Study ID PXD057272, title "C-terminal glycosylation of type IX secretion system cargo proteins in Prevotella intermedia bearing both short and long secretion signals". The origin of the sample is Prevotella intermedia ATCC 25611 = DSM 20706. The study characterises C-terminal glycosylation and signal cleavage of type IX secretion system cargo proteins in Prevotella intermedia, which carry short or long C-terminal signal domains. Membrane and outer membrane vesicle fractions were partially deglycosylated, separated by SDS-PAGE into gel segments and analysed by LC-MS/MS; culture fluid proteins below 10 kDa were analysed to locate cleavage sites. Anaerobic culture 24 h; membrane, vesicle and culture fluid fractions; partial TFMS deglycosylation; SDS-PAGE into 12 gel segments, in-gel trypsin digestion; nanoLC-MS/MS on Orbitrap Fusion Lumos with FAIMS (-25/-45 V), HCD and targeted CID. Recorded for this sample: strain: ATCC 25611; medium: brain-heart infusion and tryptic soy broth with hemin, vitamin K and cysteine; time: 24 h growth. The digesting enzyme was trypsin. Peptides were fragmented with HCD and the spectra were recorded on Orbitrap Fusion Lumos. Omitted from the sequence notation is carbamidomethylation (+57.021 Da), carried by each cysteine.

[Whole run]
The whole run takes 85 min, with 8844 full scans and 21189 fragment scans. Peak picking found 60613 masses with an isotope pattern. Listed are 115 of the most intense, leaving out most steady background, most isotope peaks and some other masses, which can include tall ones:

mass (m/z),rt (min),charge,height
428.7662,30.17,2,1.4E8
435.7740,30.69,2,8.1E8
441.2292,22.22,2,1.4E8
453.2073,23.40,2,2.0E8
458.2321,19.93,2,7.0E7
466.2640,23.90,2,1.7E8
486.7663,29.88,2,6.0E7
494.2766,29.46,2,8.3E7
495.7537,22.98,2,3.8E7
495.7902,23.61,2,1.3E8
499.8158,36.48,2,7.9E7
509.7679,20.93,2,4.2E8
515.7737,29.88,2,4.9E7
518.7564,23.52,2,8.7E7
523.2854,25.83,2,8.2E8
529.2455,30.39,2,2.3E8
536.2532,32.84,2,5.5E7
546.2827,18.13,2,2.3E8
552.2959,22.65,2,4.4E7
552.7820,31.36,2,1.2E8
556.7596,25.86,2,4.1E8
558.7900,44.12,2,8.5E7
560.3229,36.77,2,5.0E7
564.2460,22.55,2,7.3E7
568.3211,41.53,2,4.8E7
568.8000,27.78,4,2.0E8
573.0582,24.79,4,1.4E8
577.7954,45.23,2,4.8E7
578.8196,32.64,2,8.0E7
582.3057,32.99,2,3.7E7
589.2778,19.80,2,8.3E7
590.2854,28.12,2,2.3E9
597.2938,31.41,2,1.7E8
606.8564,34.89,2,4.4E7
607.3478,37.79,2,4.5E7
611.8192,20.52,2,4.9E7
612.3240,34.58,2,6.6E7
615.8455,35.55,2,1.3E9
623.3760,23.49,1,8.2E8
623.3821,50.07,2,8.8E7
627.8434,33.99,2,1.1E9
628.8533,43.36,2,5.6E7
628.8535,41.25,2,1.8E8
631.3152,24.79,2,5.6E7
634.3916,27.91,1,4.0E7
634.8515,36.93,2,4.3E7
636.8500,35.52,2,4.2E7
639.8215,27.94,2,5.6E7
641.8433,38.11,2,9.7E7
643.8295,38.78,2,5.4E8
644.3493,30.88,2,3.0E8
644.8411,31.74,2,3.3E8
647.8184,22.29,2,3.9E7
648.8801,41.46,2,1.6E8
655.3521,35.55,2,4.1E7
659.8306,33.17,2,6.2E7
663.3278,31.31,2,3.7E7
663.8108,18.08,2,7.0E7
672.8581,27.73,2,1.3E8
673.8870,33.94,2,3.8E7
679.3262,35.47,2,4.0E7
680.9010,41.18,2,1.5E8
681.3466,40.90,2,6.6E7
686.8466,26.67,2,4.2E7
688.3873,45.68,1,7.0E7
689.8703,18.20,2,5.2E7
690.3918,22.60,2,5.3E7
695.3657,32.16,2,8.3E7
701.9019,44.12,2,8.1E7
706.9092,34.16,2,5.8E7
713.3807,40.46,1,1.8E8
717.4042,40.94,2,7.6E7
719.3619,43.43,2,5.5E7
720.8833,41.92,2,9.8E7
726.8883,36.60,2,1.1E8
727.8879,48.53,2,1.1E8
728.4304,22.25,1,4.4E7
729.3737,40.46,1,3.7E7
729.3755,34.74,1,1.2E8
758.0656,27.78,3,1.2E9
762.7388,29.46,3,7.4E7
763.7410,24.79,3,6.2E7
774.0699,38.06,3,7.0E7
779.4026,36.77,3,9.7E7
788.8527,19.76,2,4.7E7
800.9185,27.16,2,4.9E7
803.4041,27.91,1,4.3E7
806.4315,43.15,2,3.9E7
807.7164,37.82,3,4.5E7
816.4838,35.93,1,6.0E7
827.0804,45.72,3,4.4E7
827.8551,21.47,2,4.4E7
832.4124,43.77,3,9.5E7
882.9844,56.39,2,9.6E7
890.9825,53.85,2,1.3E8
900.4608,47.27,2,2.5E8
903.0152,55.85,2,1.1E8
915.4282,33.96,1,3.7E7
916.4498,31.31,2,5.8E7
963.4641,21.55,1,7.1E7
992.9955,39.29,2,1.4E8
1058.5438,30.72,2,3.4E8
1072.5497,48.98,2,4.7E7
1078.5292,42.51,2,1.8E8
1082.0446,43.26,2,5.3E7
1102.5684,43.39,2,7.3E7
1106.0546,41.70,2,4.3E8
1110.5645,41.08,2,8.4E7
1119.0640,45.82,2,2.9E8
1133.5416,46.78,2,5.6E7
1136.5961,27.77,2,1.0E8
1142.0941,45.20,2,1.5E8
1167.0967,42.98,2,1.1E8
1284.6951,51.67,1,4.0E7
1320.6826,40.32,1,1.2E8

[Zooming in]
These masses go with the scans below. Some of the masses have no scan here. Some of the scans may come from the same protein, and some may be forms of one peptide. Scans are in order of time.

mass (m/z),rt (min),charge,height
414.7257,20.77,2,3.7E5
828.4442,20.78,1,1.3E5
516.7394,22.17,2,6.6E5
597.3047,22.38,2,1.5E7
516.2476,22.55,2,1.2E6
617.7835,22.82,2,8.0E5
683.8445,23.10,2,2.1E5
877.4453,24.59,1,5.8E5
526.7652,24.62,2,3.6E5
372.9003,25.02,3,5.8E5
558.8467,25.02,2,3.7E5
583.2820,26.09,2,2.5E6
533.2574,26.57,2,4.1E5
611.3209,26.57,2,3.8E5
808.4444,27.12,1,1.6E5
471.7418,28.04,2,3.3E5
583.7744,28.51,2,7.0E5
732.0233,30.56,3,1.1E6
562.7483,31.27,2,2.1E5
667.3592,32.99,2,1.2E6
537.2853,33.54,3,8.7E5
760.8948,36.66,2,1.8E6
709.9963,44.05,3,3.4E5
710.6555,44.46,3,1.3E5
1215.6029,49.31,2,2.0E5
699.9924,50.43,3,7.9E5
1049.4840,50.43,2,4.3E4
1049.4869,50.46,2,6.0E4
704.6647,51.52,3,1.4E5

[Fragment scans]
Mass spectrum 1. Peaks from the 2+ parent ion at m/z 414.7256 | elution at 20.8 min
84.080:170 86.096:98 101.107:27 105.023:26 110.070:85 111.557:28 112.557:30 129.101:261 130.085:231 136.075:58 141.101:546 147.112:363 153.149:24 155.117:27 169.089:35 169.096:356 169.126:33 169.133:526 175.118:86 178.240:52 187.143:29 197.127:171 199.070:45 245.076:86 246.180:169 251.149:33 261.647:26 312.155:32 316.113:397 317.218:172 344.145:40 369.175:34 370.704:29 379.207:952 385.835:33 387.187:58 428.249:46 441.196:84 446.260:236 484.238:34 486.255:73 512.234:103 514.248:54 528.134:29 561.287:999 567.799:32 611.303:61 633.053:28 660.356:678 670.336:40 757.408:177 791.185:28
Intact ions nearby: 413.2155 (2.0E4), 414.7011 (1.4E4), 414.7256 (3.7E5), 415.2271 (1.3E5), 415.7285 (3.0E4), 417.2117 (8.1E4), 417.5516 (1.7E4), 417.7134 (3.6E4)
Identified fragments:
561.287,y5
379.207,y7^2+
660.356,y6
141.101,a2
169.133,int(PV-28)
316.113,int(DEA)
147.112,y1
169.096,b2
129.101,y1-18
446.260,y4
130.085,y1-17
757.408,y7
317.218,y3
197.127,int(PV)
84.080,Imm-K-17
246.180,y2
512.234,b5
245.076,int(DE)
441.196,int(PVDE)
611.303,int(PVDEAV)
428.249,y4-18
344.145,int(VDE)
484.238,a5
312.155,int(PVD)
101.107,Imm-K
Interpretation: APVDEAVK (prob. 99%)

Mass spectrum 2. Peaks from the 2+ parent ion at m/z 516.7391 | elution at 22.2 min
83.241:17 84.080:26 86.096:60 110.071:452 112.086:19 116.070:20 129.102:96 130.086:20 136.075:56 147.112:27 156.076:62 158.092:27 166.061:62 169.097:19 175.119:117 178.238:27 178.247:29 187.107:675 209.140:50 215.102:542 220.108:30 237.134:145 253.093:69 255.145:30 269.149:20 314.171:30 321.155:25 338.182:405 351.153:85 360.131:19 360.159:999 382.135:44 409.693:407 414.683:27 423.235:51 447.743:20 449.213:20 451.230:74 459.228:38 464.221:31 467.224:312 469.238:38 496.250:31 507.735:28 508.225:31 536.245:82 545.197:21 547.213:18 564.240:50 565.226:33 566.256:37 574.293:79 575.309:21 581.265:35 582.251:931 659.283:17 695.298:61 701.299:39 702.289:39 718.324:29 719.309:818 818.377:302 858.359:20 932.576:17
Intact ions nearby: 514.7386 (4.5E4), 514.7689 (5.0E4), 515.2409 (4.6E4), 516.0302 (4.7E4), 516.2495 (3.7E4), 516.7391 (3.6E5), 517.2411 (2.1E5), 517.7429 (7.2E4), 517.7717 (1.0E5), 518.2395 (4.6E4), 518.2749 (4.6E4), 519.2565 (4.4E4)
Identified fragments:
360.159,y5^2+
582.251,y4
719.309,y5
187.107,a2
215.102,b2
110.071,Imm-H
409.693,y6^2+
338.182,y2
467.224,y3
818.377,y6
237.134,int(VH)
175.119,y1
351.153,y5-18^2+
451.230,b4
253.093,int(HN(deam))
695.298,b6
136.075,Imm-Y
423.235,a4
564.240,y4-18
209.140,int(VH-28)
382.135,int(HN(deam)E)
702.289,y5-17
701.299,y5-18
459.228,y7^2+
566.256,b5
565.226,y4-17
508.225,p-17^2+
314.171,b3
507.735,p-18^2+
158.092,y1-17
321.155,y2-17
545.197,int(HN(deam)EY)
858.359,b7
449.213,y3-18
112.086,Imm-R-17
Interpretation: DVVHN(deam)EYR (prob. 99%)

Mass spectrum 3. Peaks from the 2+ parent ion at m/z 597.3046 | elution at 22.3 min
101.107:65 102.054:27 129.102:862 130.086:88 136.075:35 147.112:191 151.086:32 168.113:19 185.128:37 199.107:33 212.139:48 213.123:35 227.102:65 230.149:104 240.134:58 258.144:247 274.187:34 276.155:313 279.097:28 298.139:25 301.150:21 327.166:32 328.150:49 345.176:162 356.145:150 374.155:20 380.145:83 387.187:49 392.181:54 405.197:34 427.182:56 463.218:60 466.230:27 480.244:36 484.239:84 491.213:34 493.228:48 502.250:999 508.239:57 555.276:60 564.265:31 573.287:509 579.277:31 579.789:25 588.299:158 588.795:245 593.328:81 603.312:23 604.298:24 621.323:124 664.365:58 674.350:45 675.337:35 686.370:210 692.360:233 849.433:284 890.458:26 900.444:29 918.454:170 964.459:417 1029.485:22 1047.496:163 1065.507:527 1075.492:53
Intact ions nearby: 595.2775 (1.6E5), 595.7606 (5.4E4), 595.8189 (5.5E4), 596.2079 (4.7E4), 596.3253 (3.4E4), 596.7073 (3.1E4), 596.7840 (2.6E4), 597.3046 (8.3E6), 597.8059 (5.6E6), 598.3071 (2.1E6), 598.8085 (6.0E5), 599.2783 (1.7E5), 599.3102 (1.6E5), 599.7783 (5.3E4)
Identified fragments:
502.250,y4
129.102,y1-18
1065.507,y9
573.287,y5
964.459,y8
276.155,y2
849.433,y7
258.144,y2-18
588.795,p-17^2+
692.360,b6
686.370,y6
147.112,y1
918.454,b8
1047.496,b9
345.176,b3
588.299,p-18^2+
356.145,int(PEE)
621.323,b5
230.149,b2
130.086,y1-17
484.239,y4-18
380.145,int(TDY)
593.328,a5
227.102,int(PE)
101.107,a1
463.218,int(DYIA)
555.276,y5-18
664.365,a6
508.239,b4
427.182,int(APEE)
392.181,int(DYI)
387.187,y3-18
328.150,b3-17
493.228,int(TDYI)
212.139,b2-18
674.350,b6-18
185.128,int(IA)
480.244,a4
136.075,Imm-Y
213.123,b2-17
675.337,b6-17
405.197,y3
491.213,b4-17
199.107,int(PE-28)
327.166,b3-18
900.444,b8-18
279.097,int(DY)
102.054,Imm-E
890.458,a8
298.139,int(APE)
604.298,b5-17
603.312,b5-18
1029.485,b9-18
Interpretation: KTDYIAPEEK (prob. 99%)

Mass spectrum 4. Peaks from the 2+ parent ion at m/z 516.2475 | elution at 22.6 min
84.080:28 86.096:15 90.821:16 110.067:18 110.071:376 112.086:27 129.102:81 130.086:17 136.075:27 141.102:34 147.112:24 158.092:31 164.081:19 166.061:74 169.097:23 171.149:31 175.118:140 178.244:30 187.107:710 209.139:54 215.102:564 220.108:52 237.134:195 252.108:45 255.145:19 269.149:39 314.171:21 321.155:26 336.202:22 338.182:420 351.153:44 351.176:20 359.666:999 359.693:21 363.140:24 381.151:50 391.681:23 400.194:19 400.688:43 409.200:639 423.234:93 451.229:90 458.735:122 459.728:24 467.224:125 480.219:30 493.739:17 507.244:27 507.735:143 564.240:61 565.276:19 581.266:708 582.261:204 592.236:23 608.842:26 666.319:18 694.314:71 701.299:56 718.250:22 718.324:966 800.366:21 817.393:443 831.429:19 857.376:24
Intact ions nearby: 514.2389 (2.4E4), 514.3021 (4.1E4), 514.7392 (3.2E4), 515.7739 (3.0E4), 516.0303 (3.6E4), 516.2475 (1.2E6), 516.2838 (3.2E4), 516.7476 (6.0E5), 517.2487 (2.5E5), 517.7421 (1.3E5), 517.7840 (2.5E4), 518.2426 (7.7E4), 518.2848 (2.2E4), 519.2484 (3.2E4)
Relative to scan 2, this peptide measures about 0.98 Da lighter. Shared peaks include scan 2's b2, b3, b4, y1, y2 and y3. Moved by the same mass: scan 2's b5 to 565.276, b6 to 694.314, b7 to 857.376, y4 to 581.266, y5 to 718.324.
Identified fragments:
359.666,y5^2+
718.324,y5
187.107,a2
581.266,y4
409.200,y6^2+
215.102,b2
817.393,y6
338.182,y2
110.071,Imm-H
237.134,int(VH)
507.735,p-17^2+
175.118,y1
467.224,y3
458.735,y7^2+
423.234,a4
451.229,b4
694.314,b6
564.240,y4-17
701.299,y5-17
209.139,int(VH-28)
381.151,int(HNE)
252.108,int(HN)
351.153,y5-17^2+
400.688,y6-17^2+
158.092,y1-17
480.219,int(VHNE)
112.086,Imm-R-17
136.075,Imm-Y
507.244,p-18^2+
321.155,y2-17
363.140,int(HNE-18)
857.376,b7
336.202,int(VVH)
800.366,y6-17
314.171,b3
351.176,int(VHN)
400.194,y6-18^2+
565.276,b5
666.319,a6
Interpretation: DVVHNEYR (prob. 99%)

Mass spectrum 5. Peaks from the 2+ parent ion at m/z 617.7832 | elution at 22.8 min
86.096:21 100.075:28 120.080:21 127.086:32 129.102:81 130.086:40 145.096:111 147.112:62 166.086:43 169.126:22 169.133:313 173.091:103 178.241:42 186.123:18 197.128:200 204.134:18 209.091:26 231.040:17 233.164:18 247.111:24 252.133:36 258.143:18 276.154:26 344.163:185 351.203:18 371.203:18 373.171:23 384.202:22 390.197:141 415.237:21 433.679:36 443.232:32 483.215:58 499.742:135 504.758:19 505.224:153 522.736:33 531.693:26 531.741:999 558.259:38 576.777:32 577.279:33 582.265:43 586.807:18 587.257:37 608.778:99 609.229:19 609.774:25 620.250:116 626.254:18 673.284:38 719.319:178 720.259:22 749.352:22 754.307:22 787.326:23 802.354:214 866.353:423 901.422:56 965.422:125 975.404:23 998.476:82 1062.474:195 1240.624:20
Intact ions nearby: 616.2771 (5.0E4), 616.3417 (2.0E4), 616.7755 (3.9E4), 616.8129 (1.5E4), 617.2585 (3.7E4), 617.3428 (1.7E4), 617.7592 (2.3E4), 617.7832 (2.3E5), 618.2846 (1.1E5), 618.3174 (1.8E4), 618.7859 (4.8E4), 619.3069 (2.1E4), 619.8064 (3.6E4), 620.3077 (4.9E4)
Identified fragments:
531.741,y9^2+
866.353,y7
169.133,int(PV-28)
802.354,y7-64
197.128,int(PV)
1062.474,y9
344.163,int(PVM(ox))
719.319,y6
505.224,y4
390.197,y3
499.742,y9-64^2+
965.422,y8
620.250,y5
145.096,a2
173.091,b2
608.778,p-18^2+
998.476,y9-64
129.102,y1-18
147.112,y1
483.215,y8^2+
901.422,y8-64
582.265,y10^2+
130.086,y1-17
558.259,int(PVM(ox)VD)
673.284,int(PVM(ox)VDD)
252.133,b3-18
433.679,y7^2+
522.736,y9-18^2+
443.232,int(PVM(ox)V)
276.154,y2
247.111,int(VM(ox))
373.171,y3-17
351.203,b4-18
258.143,y2-18
Interpretation: ATPVM(ox)VDDNEK (prob. 99%)

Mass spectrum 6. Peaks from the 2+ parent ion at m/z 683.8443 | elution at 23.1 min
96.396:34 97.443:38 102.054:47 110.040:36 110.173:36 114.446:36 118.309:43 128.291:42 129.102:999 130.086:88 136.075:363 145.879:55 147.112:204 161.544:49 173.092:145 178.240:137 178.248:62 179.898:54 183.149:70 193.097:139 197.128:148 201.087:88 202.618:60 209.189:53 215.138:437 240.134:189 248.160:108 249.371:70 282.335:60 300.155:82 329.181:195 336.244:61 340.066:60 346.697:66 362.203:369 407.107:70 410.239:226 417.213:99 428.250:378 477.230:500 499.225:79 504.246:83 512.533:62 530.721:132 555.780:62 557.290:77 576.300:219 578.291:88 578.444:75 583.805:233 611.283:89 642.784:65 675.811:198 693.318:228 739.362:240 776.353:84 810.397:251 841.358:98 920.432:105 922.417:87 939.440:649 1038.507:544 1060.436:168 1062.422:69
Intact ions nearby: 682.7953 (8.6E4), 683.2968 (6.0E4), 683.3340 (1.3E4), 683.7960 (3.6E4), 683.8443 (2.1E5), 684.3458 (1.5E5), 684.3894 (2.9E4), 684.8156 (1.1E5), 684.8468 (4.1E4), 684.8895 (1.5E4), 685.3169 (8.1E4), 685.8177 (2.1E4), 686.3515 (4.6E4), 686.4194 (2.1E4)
Identified fragments:
129.102,y1-18
939.440,y8
1038.507,y9
477.230,y4
428.250,b4
362.203,y3
136.075,Imm-Y
810.397,y7
739.362,y6
583.805,y10^2+
410.239,b4-18
576.300,y5
147.112,y1
329.181,b3
173.092,a2
248.160,y2
130.086,y1-17
201.087,b2
922.417,y8-17
300.155,int(VEA)
557.290,b5
102.054,Imm-E
Interpretation: AEKVEAYVDNTK (prob. 99%)

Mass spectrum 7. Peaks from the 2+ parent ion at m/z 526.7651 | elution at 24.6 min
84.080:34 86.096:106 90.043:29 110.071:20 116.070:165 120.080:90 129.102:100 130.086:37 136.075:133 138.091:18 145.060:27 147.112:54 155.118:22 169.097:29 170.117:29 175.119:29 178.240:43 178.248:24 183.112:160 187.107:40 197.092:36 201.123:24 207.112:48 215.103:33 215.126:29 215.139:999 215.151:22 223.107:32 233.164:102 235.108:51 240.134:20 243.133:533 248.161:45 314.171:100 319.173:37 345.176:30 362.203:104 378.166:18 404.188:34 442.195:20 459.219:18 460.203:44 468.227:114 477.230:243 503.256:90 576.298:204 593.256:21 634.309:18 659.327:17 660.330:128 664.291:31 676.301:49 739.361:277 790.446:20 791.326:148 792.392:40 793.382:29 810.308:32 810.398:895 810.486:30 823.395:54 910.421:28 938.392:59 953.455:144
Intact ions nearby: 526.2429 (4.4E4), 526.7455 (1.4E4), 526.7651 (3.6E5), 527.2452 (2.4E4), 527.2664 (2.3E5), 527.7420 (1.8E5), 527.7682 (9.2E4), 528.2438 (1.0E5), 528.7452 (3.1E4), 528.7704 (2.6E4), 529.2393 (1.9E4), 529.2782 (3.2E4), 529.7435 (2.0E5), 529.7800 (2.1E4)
Compared with scan 6, this peptide measures about 314.16 Da lighter. Recurring here: scan 6's y1, y2, y3, y6 and y7. Moved by the same mass: that scan's b5 to 243.133 (b2 here).
Identified fragments:
215.139,a2
810.398,y7
243.133,b2
739.361,y6
477.230,b4
576.298,b5
953.455,y8
136.075,Imm-Y
468.227,y8-18^2+
362.203,y3
129.102,y1-18
314.171,b3
147.112,y1
235.108,int(AY)
207.112,int(AY-28)
248.161,y2
460.203,y4-17
187.107,int(E(me)A-28)
792.392,y7-18
130.086,y1-17
197.092,int(E(me)A-18)
84.080,Imm-K-17
215.103,int(E(me)A)
345.176,y3-17
459.219,b4-18
378.166,int(E(me)AY)
Interpretation: VE(me)AYVDNTK (prob. 90%)

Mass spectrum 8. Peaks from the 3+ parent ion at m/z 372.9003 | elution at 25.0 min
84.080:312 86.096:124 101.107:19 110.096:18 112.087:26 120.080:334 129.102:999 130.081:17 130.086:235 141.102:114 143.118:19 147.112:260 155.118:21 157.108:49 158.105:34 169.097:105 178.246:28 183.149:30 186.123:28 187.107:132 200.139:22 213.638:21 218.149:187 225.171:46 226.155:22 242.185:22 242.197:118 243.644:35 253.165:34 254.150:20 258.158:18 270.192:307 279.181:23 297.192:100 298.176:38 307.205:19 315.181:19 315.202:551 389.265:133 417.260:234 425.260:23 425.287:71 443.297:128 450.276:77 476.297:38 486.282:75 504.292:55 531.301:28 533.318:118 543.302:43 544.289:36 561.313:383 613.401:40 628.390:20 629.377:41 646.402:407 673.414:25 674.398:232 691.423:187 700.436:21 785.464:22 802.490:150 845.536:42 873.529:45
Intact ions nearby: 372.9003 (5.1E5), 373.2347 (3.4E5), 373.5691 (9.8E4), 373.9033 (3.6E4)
Identified fragments:
129.102,y1-18
315.202,y3
646.402,a6
561.313,b5
120.080,Imm-F
84.080,Imm-K-17
270.192,b2
147.112,y1
130.086,y1-17
417.260,b3
674.398,b6
218.149,y2
802.490,b7
389.265,a3
443.297,y4
86.096,Imm-L/I
242.197,a2
533.318,a5
141.102,int(PA-28)
169.097,int(PA)
297.192,y3-18
450.276,b8^2+
486.282,b4-18
425.287,y4-18
504.292,b4
543.302,b5-18
613.401,y6
476.297,a4
298.176,y3-17
544.289,b5-17
243.644,b4-18^2+
158.105,y3^2+
253.165,b2-17
112.087,Imm-R-17
242.185,int(LK)
200.139,y2-18
785.464,b7-17
226.155,int(KP)
700.436,y7
213.638,y4-17^2+
307.205,y6^2+
101.107,Imm-K
Interpretation: RLFSGLKPAK (prob. 99%)

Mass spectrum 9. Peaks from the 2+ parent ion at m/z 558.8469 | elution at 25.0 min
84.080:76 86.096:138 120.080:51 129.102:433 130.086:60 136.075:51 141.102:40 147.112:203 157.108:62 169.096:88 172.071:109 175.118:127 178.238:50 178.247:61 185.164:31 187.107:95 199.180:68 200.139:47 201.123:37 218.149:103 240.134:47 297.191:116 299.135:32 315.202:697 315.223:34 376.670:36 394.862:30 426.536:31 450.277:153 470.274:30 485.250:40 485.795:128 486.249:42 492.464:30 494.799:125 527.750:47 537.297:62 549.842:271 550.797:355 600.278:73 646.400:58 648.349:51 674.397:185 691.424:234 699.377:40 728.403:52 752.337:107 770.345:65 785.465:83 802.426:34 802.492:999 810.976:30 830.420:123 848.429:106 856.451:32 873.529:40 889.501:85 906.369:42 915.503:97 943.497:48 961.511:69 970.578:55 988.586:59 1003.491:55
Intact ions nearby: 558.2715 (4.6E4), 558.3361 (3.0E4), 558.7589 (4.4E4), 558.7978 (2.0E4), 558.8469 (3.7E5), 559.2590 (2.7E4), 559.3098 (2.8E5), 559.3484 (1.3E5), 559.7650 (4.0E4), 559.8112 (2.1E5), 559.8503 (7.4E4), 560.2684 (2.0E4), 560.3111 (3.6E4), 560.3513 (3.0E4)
Same neutral mass as scan 8, in a different charge state and at about the same time. The peaks in common include scan 8's b6, b7, b8^2+, y1, y2 and y3.
Identified fragments:
802.492,b7
315.202,y3
129.102,y1-18
549.842,p-18^2+
147.112,y1
674.397,b6
450.277,b8^2+
86.096,Imm-L/I
485.795,b9^2+
297.191,y3-18
218.149,y2
169.096,int(PA)
785.465,b7-17
84.080,Imm-K-17
130.086,y1-17
646.400,a6
970.578,b9
120.080,Imm-F
200.139,y2-18
141.102,int(PA-28)
201.123,y2-17
Interpretation: RLFSGLKPAK (prob. 90%)
Apparently also in the isolation window: RIAEGATMIR (2+), giving y1 175.118, b4 470.274, y6 648.349, b7 699.377, b8 830.420, y8 848.429, b9 943.497, y9 961.511

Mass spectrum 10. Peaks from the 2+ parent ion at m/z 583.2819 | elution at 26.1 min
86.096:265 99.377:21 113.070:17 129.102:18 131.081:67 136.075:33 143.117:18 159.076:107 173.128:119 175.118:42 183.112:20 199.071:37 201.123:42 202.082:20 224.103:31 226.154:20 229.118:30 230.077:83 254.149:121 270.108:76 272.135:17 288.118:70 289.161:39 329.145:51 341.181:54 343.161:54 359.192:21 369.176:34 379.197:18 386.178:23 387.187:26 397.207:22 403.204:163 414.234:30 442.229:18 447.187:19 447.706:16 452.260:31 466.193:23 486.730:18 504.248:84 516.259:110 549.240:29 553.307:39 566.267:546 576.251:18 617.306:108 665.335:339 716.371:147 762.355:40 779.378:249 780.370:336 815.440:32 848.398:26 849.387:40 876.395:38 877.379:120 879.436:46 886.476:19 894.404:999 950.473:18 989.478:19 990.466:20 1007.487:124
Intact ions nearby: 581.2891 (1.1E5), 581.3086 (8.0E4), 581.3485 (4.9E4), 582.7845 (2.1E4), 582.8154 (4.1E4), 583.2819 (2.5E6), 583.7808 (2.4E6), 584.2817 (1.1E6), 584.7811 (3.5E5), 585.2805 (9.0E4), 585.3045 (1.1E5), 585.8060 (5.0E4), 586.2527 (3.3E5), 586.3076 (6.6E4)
Identified fragments:
894.404,y7
566.267,y4
665.335,y5
86.096,Imm-L/I
779.378,y6
403.204,y3
1007.487,y8
254.149,b3-18
877.379,y7-17
173.128,int(SL-28)
159.076,b2
504.248,y8^2+
230.077,int(DN)
131.081,a2
343.161,int(LDN)
329.145,int(DNV)
175.118,y1
201.123,int(SL)
762.355,y6-17
289.161,y2
876.395,y7-18
369.176,b4-18
136.075,Imm-Y
229.118,int(LD)
549.240,y4-17
387.187,b4
386.178,y3-17
359.192,a4
990.466,y8-17
202.082,int(DN-28)
183.112,int(SL-18)
989.478,y8-18
442.229,int(LDNV)
272.135,y2-17
447.706,y7^2+
Interpretation: ASLDNVYNNR (prob. 99%)
Apparently also in the isolation window: ESAVYTPM(ox)PR (2+), giving b3 288.118, y4 516.259, y5 617.306, y6 780.370, y7 879.436, y8 950.473

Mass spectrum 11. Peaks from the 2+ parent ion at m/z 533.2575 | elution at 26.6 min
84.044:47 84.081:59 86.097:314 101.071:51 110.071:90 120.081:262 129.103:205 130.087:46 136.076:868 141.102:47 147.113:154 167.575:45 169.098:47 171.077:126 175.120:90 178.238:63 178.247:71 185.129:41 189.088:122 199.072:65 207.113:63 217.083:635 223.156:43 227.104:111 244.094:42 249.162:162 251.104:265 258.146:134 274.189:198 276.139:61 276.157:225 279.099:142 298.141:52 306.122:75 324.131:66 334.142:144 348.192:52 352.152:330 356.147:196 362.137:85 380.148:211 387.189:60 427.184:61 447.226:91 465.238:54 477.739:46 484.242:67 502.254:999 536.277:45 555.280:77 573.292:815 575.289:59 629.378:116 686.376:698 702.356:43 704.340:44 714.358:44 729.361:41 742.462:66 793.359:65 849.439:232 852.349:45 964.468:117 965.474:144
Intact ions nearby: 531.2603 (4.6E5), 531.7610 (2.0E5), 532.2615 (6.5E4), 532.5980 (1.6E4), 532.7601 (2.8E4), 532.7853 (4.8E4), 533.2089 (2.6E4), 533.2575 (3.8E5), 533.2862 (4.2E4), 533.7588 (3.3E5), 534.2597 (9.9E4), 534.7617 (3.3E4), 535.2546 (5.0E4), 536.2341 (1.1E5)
Against scan 3, this peptide measures about 128.09 Da lighter. Shared peaks include scan 3's y1, y2, y4, y5, y6, y7 and y8. Moved by the same mass: scan 3's b3 to 217.083 (b2 here), b4 to 380.148 (b3 here).
Identified fragments:
502.254,y4
136.076,Imm-Y
573.292,y5
686.376,y6
217.083,b2
352.152,a3
86.097,Imm-L/I
251.104,int(DY-28)
849.439,y7
276.157,y2
380.148,b3
129.103,y1-18
356.147,int(PEE)
147.113,y1
279.099,int(DY)
258.146,y2-18
189.088,a2
964.468,y8
227.104,int(PE)
362.137,b3-18
555.280,y5-18
484.242,y4-18
199.072,b2-18
427.184,int(APEE)
387.189,y3-18
84.081,Imm-K-17
348.192,int(YIA)
298.141,int(APE)
169.098,int(AP)
84.044,Imm-E-18
141.102,int(AP-28)
130.087,y1-17
185.129,int(IA)
Interpretation: TDYIAPEEK (prob. 99%)

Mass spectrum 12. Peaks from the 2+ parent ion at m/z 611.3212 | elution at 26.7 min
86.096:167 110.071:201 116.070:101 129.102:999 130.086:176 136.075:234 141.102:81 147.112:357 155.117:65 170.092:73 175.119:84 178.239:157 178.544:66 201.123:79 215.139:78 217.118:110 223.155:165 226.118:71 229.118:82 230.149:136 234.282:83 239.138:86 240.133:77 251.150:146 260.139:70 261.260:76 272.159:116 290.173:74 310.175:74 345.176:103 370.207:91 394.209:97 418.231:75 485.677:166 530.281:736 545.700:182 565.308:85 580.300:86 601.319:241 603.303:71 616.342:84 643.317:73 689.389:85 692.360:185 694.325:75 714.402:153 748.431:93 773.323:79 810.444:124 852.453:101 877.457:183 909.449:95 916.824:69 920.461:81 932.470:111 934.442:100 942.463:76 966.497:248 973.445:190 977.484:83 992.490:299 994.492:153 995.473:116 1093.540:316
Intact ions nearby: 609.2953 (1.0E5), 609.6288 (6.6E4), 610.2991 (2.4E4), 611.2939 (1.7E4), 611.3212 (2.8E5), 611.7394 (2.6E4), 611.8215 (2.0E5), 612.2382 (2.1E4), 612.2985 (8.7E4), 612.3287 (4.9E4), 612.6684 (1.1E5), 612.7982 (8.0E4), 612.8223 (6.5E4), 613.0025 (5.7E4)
Against scan 3, this peptide measures about 28.03 Da heavier. The peaks in common include that scan's b2, b3, b6 and y1. Moved by the same mass: scan 3's y4 to 530.281, y5 to 601.319, y6 to 714.402, y7 to 877.457, y8 to 992.490.
Identified fragments:
129.102,y1-18
530.281,y4
147.112,y1
1093.540,y9
992.490,y8
601.319,y5
136.075,Imm-Y
692.360,b6
877.457,y7
130.086,y1-17
86.096,Imm-L/I
714.402,y6
230.149,b2
272.159,y2-18
932.470,b8
345.176,b3
290.173,y2
Interpretation: KTDYIAPE(me)E(me)K (prob. 90%)

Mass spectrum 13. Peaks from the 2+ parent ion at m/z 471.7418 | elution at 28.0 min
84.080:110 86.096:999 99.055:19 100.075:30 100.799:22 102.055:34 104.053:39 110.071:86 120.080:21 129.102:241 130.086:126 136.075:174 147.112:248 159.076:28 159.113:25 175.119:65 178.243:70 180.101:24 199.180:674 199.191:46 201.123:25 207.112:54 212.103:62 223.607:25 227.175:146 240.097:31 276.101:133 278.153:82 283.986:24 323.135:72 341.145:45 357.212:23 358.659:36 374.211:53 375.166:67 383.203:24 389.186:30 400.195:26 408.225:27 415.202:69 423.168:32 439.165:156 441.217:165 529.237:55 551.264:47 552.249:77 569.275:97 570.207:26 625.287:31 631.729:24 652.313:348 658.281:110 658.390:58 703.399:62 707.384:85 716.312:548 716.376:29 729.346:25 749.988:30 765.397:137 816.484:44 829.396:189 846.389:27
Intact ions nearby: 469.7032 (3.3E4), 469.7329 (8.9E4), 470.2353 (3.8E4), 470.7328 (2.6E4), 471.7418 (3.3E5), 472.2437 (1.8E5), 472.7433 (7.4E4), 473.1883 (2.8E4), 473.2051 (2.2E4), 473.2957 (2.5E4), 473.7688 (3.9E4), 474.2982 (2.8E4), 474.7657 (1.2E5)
Identified fragments:
86.096,Imm-L/I
199.180,a2
716.312,y5
652.313,y5-64
147.112,y1
129.102,y1-18
829.396,y6
136.075,Imm-Y
441.217,y3
439.165,int(M(ox)QY)
227.175,b2
765.397,y6-64
276.101,int(M(ox)Q)
130.086,y1-17
84.080,Imm-K-17
569.275,y4
278.153,y2
552.249,y4-17
415.202,y6^2+
374.211,b3
551.264,y4-18
104.053,Imm-M
358.659,y5^2+
423.168,int(QYM)
389.186,int(IM(ox)Q)
570.207,int(M(ox)QYM)
383.203,y6-64^2+
Interpretation: LIM(ox)QYMK (prob. 99%)

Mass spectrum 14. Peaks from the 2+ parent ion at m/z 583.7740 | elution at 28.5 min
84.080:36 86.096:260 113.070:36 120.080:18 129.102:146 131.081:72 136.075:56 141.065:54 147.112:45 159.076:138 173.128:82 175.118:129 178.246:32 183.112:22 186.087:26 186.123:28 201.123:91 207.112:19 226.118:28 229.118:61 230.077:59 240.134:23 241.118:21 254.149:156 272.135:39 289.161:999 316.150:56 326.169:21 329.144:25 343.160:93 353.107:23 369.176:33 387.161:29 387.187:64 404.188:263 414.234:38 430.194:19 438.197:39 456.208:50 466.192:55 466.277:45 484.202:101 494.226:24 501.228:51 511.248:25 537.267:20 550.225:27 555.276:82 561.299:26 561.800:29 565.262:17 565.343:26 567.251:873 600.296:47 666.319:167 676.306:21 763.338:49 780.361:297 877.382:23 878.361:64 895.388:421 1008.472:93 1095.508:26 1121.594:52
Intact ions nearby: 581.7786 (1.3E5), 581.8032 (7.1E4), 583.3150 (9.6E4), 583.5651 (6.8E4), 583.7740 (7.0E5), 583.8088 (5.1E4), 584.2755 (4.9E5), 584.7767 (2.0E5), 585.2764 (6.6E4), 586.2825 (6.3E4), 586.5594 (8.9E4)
Against scan 10, the neutral mass is about 0.98 Da heavier. Shared peaks include scan 10's b2, b4, y1 and y2. Moved by the same mass: that scan's y3 to 404.188, y4 to 567.251, y5 to 666.319, y6 to 780.361, y7 to 895.388.
Identified fragments:
289.161,y2
567.251,y4
895.388,y7
780.361,y6
404.188,y3
86.096,Imm-L/I
666.319,y5
254.149,b3-18
159.076,b2
175.118,y1
484.202,b5-17
343.160,int(LDN)
1008.472,y8
201.123,int(SL)
173.128,int(SL-28)
131.081,a2
878.361,y7-17
387.187,b4
229.118,int(LD)
230.077,int(DN)
136.075,Imm-Y
316.150,int(SLD)
141.065,b2-18
501.228,b5
763.338,y6-17
600.296,b6
272.135,y2-17
369.176,b4-18
387.161,y3-17
550.225,y4-17
1095.508,y9
329.144,int(DNV)
877.382,y7-18
183.112,int(SL-18)
430.194,int(SLDN)
Interpretation: ASLDNVYN(deam)NR (prob. 98%)

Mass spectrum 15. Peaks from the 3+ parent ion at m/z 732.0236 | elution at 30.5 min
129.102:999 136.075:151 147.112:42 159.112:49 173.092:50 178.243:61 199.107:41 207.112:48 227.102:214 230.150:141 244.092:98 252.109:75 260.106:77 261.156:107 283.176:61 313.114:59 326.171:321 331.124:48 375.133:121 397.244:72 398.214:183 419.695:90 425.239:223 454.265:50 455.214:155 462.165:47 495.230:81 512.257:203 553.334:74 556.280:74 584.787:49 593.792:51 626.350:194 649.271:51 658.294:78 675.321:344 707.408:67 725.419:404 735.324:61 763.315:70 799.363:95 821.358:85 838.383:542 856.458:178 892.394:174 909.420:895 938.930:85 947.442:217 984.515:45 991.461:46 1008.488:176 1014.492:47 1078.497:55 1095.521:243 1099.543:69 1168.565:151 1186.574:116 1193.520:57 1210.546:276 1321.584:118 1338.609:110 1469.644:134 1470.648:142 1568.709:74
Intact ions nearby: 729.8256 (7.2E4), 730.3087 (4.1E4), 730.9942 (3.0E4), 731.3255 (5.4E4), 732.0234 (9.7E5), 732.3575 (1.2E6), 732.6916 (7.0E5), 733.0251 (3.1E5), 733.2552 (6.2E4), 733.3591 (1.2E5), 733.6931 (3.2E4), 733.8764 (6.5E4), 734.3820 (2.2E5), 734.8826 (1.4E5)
Identified fragments:
129.102,y1-18
909.420,y7
838.383,y6
725.419,b7
675.321,y5
326.171,int(PEV)
1210.546,y10
1095.521,y9
425.239,int(PEVV)
947.442,y16^2+
227.102,int(PE)
512.257,y4
626.350,b6
398.214,y3
856.458,b8
1008.488,y8
892.394,y7-17
455.214,y7^2+
1168.565,b11-18
136.075,Imm-Y
1470.648,y12 13C
230.150,int(TK)
1469.644,y12
375.133,int(MQD)
1321.584,y11-17
1186.574,b11
1338.609,y11
261.156,y2
244.092,int(QD)
419.695,y6^2+
821.358,y6-17
938.930,y16-17^2+
495.230,y4-17
658.294,y5-17
260.106,int(MQ)
252.109,int(NH)
556.280,int(PEVVM)
1568.709,y13
1099.543,b10
707.408,b7-18
735.324,y12^2+
283.176,b3-18
313.114,int(QDS-18)
1193.520,y10-17
1078.497,y9-17
593.792,b11^2+
454.265,int(KPEV)
173.092,b2
584.787,b11-18^2+
331.124,int(QDS)
462.165,int(MQDS)
991.461,y8-17
984.515,b9
147.112,y1
199.107,int(PE-28)
Interpretation: ATKPEVVMQDSVAYYNHNK (prob. 99%)

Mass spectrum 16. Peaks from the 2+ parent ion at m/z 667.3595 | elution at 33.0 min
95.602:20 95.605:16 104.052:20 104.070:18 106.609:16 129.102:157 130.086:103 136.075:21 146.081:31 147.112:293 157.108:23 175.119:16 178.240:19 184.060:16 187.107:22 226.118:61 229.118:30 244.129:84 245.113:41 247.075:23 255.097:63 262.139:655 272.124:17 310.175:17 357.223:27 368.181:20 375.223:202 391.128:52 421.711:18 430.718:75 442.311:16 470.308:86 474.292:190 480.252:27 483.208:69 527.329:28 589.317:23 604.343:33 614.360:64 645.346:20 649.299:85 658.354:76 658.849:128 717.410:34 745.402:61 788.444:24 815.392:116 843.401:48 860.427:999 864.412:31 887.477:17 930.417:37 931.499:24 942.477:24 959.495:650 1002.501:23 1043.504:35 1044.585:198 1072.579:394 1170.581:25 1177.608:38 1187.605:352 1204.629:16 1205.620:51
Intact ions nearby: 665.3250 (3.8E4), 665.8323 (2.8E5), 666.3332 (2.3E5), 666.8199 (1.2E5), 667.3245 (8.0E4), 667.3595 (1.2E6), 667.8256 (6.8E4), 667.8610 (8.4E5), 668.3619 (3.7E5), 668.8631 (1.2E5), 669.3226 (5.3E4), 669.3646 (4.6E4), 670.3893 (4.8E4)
Identified fragments:
860.427,b8
262.139,y2
959.495,b9
1072.579,b10
1187.605,b11
147.112,y1
375.223,y3
1044.585,a10
474.292,y4
129.102,y1-18
658.849,p-17^2+
130.086,y1-17
470.308,b4
244.129,y2-18
658.354,p-18^2+
430.718,b8^2+
614.360,b6
745.402,b7
391.128,int(GSMD)
843.401,b8-17
245.113,y2-17
1177.608,y11
717.410,a7
864.412,y8
229.118,int(ID)
527.329,b5
480.252,b9^2+
357.223,b3
1170.581,b11-17
931.499,a9
942.477,b9-17
589.317,y5
247.075,int(MD)
104.052,Imm-M
421.711,b8-18^2+
442.311,a4
Interpretation: RTVIGSMDVIDK (prob. 99%)

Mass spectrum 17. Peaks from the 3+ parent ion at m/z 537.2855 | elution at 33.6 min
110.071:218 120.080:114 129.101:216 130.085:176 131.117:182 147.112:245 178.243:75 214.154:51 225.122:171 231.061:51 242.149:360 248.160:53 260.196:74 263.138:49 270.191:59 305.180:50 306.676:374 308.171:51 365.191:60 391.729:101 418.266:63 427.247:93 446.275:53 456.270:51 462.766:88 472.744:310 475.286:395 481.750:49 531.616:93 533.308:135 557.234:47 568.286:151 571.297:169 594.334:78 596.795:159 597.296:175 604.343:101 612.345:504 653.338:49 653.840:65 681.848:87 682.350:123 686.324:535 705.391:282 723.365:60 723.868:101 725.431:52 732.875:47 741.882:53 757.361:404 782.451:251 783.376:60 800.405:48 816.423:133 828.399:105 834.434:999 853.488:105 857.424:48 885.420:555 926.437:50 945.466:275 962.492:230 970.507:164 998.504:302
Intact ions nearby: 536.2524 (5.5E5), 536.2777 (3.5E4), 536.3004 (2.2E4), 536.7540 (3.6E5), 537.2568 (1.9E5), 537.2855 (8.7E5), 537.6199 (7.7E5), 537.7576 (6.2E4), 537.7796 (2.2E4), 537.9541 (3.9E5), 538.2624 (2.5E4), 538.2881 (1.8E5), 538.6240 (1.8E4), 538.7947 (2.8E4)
Identified fragments:
885.420,b8
686.324,b5
612.345,y6
757.361,b6
475.286,y5
306.676,y6^2+
242.149,int(AGI)
998.504,b9
782.451,y8
147.112,y1
110.071,Imm-H
129.101,y1-18
130.085,y1-17
597.296,b11^2+ 13C
571.297,b4
970.507,a9
596.795,b11^2+
568.286,b10^2+
682.350,b13^2+ 13C
828.399,b7
853.488,y9
391.729,y8^2+
723.868,b14-18^2+ 13C
427.247,y9^2+
462.766,y10^2+
681.848,b13^2+
594.334,y6-18
653.840,b12^2+ 13C
418.266,y4
365.191,int(GIHG)
723.365,b14-18^2+
270.191,b2
248.160,y2
725.431,y7
308.171,int(GIH)
231.061,int(DD)
456.270,b3
305.180,y3
653.338,b12^2+
800.405,a7
857.424,a8
Interpretation: RLWDDAAGIHGLGTK (prob. 99%)

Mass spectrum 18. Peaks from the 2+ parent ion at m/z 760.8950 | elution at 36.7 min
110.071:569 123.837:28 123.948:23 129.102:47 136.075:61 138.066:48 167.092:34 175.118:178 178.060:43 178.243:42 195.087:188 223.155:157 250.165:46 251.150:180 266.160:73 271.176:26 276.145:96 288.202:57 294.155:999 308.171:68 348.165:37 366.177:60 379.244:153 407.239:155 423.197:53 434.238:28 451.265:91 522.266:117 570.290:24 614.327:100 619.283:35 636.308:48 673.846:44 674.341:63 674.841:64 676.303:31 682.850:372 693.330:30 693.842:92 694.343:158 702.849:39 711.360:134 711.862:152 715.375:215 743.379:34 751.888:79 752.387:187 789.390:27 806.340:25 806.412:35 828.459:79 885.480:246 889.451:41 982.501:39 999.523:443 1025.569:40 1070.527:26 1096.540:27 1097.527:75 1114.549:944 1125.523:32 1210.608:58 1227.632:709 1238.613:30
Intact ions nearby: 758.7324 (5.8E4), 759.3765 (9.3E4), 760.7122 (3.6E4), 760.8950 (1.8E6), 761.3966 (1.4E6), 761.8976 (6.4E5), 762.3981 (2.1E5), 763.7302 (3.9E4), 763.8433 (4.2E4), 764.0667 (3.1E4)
Identified fragments:
294.155,b3
1114.549,y9
1227.632,y10
110.071,Imm-H
999.523,y8
682.850,y11^2+
885.480,y7
715.375,y5
195.087,int(GH)
752.387,p-17^2+
251.150,int(HL)
175.118,y1
223.155,int(HL-28)
407.239,b4
379.244,a4
711.862,y12^2+ 13C
711.360,y12^2+
522.266,b5
614.327,y4
276.145,b3-18
451.265,y3
751.888,p-18^2+
828.459,y6
1097.527,y9-17
266.160,a3
308.171,int(GHL)
674.841,y11-17^2+ 13C
674.341,y11-17^2+
136.075,Imm-Y
366.177,int(HLD)
1210.608,y10-17
288.202,y2
423.197,int(GHLD)
636.308,b6
129.102,a2
673.846,b12^2+
889.451,b9-18
982.501,y8-17
702.849,y12-17^2+
806.412,b8
619.283,b6-17
167.092,int(GH-28)
676.303,b7-17
693.330,b7
434.238,y3-17
1096.540,y9-18
789.390,b8-17
271.176,y2-17
1070.527,b10
Interpretation: VGHLDNGLTYYIR (prob. 99%)

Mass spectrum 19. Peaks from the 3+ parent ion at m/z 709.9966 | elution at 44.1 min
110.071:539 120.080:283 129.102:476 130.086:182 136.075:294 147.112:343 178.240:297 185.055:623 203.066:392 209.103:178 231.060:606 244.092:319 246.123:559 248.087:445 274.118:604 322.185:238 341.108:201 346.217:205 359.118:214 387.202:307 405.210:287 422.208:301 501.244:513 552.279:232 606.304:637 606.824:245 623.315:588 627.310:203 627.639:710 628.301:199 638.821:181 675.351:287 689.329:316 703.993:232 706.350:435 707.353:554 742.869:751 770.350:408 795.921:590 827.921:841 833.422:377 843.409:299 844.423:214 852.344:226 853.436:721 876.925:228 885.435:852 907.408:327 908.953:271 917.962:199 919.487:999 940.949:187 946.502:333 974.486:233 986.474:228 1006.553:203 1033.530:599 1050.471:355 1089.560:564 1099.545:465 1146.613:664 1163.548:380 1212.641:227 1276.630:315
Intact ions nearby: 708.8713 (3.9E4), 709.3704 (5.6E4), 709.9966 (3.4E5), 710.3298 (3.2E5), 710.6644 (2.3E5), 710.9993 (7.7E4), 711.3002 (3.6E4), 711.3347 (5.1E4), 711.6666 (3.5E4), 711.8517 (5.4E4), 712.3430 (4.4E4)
Identified fragments:
885.435,y16^2+
827.921,y15^2+
742.869,y13^2+
853.436,y16-64^2+
231.060,b2
795.921,y15-64^2+
623.315,y6
707.353,y12^2+
110.071,Imm-H
129.102,y1-18
1099.545,y10-64
706.350,y7-64
770.350,y7
203.066,a2
1163.548,y10
1050.471,y9
147.112,y1
907.408,y8
1276.630,y11
387.202,y4-18
843.409,y8-64
675.351,y12-64^2+
405.210,y4
120.080,Imm-F
606.824,y11-64^2+
322.185,int(LAH)
703.993,p-18^3+
552.279,y5
876.925,y16-17^2+
986.474,y9-64
1212.641,y11-64
852.344,b8
359.118,b3
341.108,b3-18
940.949,y17-17^2+
130.086,y1-17
638.821,y11^2+
Interpretation: DDQDGLAHLLE(me)HM(ox)AFNGSK (prob. 90%)

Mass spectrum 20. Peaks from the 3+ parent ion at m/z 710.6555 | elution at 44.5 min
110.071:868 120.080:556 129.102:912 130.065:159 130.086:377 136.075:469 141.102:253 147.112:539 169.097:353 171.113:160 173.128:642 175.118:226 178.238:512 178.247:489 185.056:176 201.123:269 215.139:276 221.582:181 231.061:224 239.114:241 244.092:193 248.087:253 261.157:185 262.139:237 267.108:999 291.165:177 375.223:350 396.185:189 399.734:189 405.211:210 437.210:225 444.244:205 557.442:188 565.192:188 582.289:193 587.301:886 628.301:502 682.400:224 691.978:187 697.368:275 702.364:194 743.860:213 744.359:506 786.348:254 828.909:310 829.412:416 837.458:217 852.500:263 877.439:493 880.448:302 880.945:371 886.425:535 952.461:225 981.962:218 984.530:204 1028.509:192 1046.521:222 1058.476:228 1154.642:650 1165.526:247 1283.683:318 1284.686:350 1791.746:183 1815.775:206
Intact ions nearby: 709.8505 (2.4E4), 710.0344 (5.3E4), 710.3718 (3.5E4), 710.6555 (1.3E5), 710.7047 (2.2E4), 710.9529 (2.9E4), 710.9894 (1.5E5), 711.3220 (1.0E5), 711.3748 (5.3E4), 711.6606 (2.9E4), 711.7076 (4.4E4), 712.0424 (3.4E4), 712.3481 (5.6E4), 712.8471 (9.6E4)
Against scan 19, this peptide measures about 1.98 Da heavier. Shared peaks include scan 19's b2, y1 and y4. Shifted by that mass, divided by the ion's charge: that scan's y10 to 1165.526, y13^2+ to 743.860, y15^2+ to 828.909, y16^2+ to 886.425.
Identified fragments:
129.102,y1-18
110.071,Imm-H
120.080,Imm-F
147.112,y1
886.425,y16^2+
829.412,y15^2+ 13C
130.086,y1-17
828.909,y15^2+
786.348,y7
1165.526,y10
231.061,b2
743.860,y13^2+
405.211,y4
291.165,y3
Interpretation: DDQDGLAHLLEHM(diox)AFNGSK (prob. 90%)

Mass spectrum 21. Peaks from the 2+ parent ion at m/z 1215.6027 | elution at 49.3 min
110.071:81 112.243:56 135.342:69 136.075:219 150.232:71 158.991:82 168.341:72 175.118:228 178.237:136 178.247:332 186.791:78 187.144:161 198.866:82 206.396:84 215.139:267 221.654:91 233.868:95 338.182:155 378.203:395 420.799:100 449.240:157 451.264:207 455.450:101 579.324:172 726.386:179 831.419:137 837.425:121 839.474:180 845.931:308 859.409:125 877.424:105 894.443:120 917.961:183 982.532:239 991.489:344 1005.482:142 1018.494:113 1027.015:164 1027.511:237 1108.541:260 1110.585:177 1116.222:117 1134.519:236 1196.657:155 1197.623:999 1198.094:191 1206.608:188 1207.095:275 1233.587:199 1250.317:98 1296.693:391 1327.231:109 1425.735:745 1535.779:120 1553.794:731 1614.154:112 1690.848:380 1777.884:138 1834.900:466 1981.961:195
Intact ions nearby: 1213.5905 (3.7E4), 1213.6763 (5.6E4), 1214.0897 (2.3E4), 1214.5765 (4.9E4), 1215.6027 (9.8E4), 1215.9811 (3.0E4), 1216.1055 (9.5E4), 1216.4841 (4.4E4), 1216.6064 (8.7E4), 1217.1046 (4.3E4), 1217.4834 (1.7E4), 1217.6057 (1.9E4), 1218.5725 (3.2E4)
Identified fragments:
1197.623,y9
1425.735,y11
1553.794,y12
1834.900,y15
378.203,b3
1296.693,y10
1690.848,y13
991.489,y16^2+
845.931,y13^2+
1207.095,p-17^2+
215.139,b2
1108.541,y18^2+
982.532,y7
1027.511,y17^2+ 13C
1134.519,b10
175.118,y1
136.075,Imm-Y
451.264,y3
1233.587,b11
1981.961,y16
1206.608,p-18^2+
917.961,y15^2+
839.474,y6
726.386,y5
1110.585,y8
579.324,y4
1027.015,y17^2+
187.144,a2
449.240,b4
338.182,y2
1005.482,b9
1777.884,y14
859.409,b8-18
837.425,y13-17^2+
1535.779,y12-18
1018.494,y17-17^2+
877.424,b8
110.071,Imm-H
Interpretation: TLYAFGSHQEVSQE(me)LFQLYR (prob. 90%)

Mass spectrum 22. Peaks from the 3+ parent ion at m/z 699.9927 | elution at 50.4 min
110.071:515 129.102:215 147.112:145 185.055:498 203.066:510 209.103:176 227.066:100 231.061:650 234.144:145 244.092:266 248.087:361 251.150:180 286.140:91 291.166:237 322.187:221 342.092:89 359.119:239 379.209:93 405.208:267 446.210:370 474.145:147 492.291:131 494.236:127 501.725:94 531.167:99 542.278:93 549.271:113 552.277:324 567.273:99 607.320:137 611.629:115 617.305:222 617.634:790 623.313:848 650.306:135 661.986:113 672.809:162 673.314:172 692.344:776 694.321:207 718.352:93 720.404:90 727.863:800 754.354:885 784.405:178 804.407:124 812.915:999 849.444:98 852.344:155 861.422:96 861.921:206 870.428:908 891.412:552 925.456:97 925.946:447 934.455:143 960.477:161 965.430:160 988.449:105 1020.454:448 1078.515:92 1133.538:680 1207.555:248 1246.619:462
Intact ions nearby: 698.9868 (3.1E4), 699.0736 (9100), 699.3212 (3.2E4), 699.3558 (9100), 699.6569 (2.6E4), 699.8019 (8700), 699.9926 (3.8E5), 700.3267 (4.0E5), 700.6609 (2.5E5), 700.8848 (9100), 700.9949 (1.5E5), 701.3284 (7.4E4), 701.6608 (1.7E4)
Compared with scan 20, this peptide measures about 31.99 Da lighter. Recurring here: that scan's b2, y1, y3 and y4. Moved by the same mass, divided by the ion's charge: that scan's y7 to 754.354, y10 to 1133.538, y13^2+ to 727.863, y15^2+ to 812.915, y16^2+ to 870.428.
Identified fragments:
812.915,y15^2+
870.428,y16^2+
754.354,y7
623.313,y6
727.863,y13^2+
692.344,y12^2+
1133.538,y10
231.061,b2
891.412,y8
110.071,Imm-H
203.066,a2
1246.619,y11
1020.454,y9
925.946,y17-17^2+
446.210,y8^2+
552.277,y5
405.208,y4
244.092,int(DQ)
1207.555,b11
359.119,b3
291.166,y3
322.187,int(LAH)
129.102,y1-18
694.321,p-17^3+
861.921,y16-17^2+
251.150,int(HL)
784.405,y14^2+
209.103,int(AH)
673.314,b12^2+ 13C
672.809,b12^2+
965.430,b9
852.344,b8
474.145,b4
147.112,y1
234.144,y2
934.455,y17^2+
804.407,y15-17^2+
531.167,b5
567.273,y10^2+
925.456,y17-18^2+
861.422,y16-18^2+
501.725,y9-18^2+
379.209,int(GLAH)
1078.515,b10
286.140,int(DGL)
342.092,b3-17
Interpretation: DDQDGLAHLLEHMAFNGSK (prob. 99%)

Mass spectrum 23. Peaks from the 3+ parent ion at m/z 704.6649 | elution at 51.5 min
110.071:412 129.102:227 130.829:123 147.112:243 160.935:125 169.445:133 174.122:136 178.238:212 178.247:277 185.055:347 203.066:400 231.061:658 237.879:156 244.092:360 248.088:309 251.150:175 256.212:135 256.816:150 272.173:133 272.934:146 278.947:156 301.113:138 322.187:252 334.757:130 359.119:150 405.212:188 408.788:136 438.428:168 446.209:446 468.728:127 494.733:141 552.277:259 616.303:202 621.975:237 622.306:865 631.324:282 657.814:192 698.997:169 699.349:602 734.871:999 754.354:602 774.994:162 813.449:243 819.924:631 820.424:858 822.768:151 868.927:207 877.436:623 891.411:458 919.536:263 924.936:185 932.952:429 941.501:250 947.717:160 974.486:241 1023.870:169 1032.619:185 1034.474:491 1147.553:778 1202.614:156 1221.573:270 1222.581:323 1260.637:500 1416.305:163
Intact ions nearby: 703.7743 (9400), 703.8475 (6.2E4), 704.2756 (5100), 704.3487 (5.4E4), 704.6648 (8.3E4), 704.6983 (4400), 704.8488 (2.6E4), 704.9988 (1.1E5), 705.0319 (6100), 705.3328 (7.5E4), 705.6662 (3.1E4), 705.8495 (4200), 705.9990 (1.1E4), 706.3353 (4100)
Relative to scan 22, the neutral mass is about 14.02 Da heavier. Recurring here: that scan's b2, b3, y1, y4, y5, y7, y8 and y8^2+. Moved by the same mass, divided by the ion's charge: that scan's b11 to 1221.573, y9 to 1034.474, y10 to 1147.553, y11 to 1260.637, y12^2+ to 699.349.
Identified fragments:
734.871,y13^2+
622.306,y11-17^2+
820.424,y15^2+ 13C
1147.553,y10
231.061,b2
819.924,y15^2+
877.436,y16^2+
699.349,y12^2+
754.354,y7
1260.637,y11
1034.474,y9
891.411,y8
446.209,y8^2+
932.952,y17-17^2+
110.071,Imm-H
203.066,a2
244.092,int(DQ)
1222.581,b11 13C
1221.573,b11
552.277,y5
322.187,int(LAH)
147.112,y1
129.102,y1-18
868.927,y16-17^2+
405.212,y4
251.150,int(HL)
359.119,b3
301.113,int(QDG)
Interpretation: DDQDGLAHLLE(me)HMAFNGSK (prob. 90%)

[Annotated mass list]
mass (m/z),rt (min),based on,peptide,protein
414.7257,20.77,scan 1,APVDEAVK,Peptidase M16 (A0AAJ3RHN7)
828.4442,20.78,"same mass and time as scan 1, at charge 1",APVDEAVK,Peptidase M16 (A0AAJ3RHN7)
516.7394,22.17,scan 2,DVVHN(deam)EYR,Peptidase M16 (A0AAJ3RHN7)
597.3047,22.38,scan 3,KTDYIAPEEK,Peptidase M16 (A0AAJ3RHN7)
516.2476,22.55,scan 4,DVVHNEYR,Peptidase M16 (A0AAJ3RHN7)
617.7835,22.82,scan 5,ATPVM(ox)VDDNEK,Peptidase M16 (A0AAJ3RHN7)
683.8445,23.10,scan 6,AEKVEAYVDNTK,Peptidase M16 (A0AAJ3RHN7)
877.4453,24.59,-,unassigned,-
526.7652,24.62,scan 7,VE(me)AYVDNTK,Peptidase M16 (A0AAJ3RHN7)
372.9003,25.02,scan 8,RLFSGLKPAK,Peptidase M16 (A0AAJ3RHN7)
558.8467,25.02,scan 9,RLFSGLKPAK,Peptidase M16 (A0AAJ3RHN7)
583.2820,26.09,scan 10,ASLDNVYNNR,Peptidase M16 (A0AAJ3RHN7)
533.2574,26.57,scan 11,TDYIAPEEK,Peptidase M16 (A0AAJ3RHN7)
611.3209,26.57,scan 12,KTDYIAPE(me)E(me)K,Peptidase M16 (A0AAJ3RHN7)
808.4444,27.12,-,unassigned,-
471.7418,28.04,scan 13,LIM(ox)QYMK,Peptidase M16 (A0AAJ3RHN7)
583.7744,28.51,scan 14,ASLDNVYN(deam)NR,Peptidase M16 (A0AAJ3RHN7)
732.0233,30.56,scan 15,ATKPEVVMQDSVAYYNHNK,Peptidase M16 (A0AAJ3RHN7)
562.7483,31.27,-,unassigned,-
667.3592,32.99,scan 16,RTVIGSMDVIDK,Peptidase M16 (A0AAJ3RHN7)
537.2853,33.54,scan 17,RLWDDAAGIHGLGTK,Peptidase M16 (A0AAJ3RHN7)
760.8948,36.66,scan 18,VGHLDNGLTYYIR,Peptidase M16 (A0AAJ3RHN7)
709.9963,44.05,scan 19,DDQDGLAHLLE(me)HM(ox)AFNGSK,Peptidase M16 (A0AAJ3RHN7)
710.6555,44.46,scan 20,DDQDGLAHLLEHM(diox)AFNGSK,Peptidase M16 (A0AAJ3RHN7)
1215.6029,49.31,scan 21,TLYAFGSHQEVSQE(me)LFQLYR,Peptidase M16 (A0AAJ3RHN7)
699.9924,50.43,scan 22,DDQDGLAHLLEHMAFNGSK,Peptidase M16 (A0AAJ3RHN7)
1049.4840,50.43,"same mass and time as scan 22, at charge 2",DDQDGLAHLLEHMAFNGSK,Peptidase M16 (A0AAJ3RHN7)
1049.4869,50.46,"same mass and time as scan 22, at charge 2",DDQDGLAHLLEHMAFNGSK,Peptidase M16 (A0AAJ3RHN7)
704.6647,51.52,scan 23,DDQDGLAHLLE(me)HMAFNGSK,Peptidase M16 (A0AAJ3RHN7)

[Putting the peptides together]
- Scans 1, 2, 3, 4, 5, 6, 7, 8, 9, 10, 11, 12, 13, 14, 15, 16, 17, 18, 19, 20, 21, 22 and 23: 16 peptides of Peptidase M16 (CTI16_09570, A0AAJ3RHN7). These scans cover residues 30-50, 74-92, 160-167, 192-203, 241-250, 255-295, 393-402, 490-501, 571-585, 644-650 and 657-675 of its 939 residues.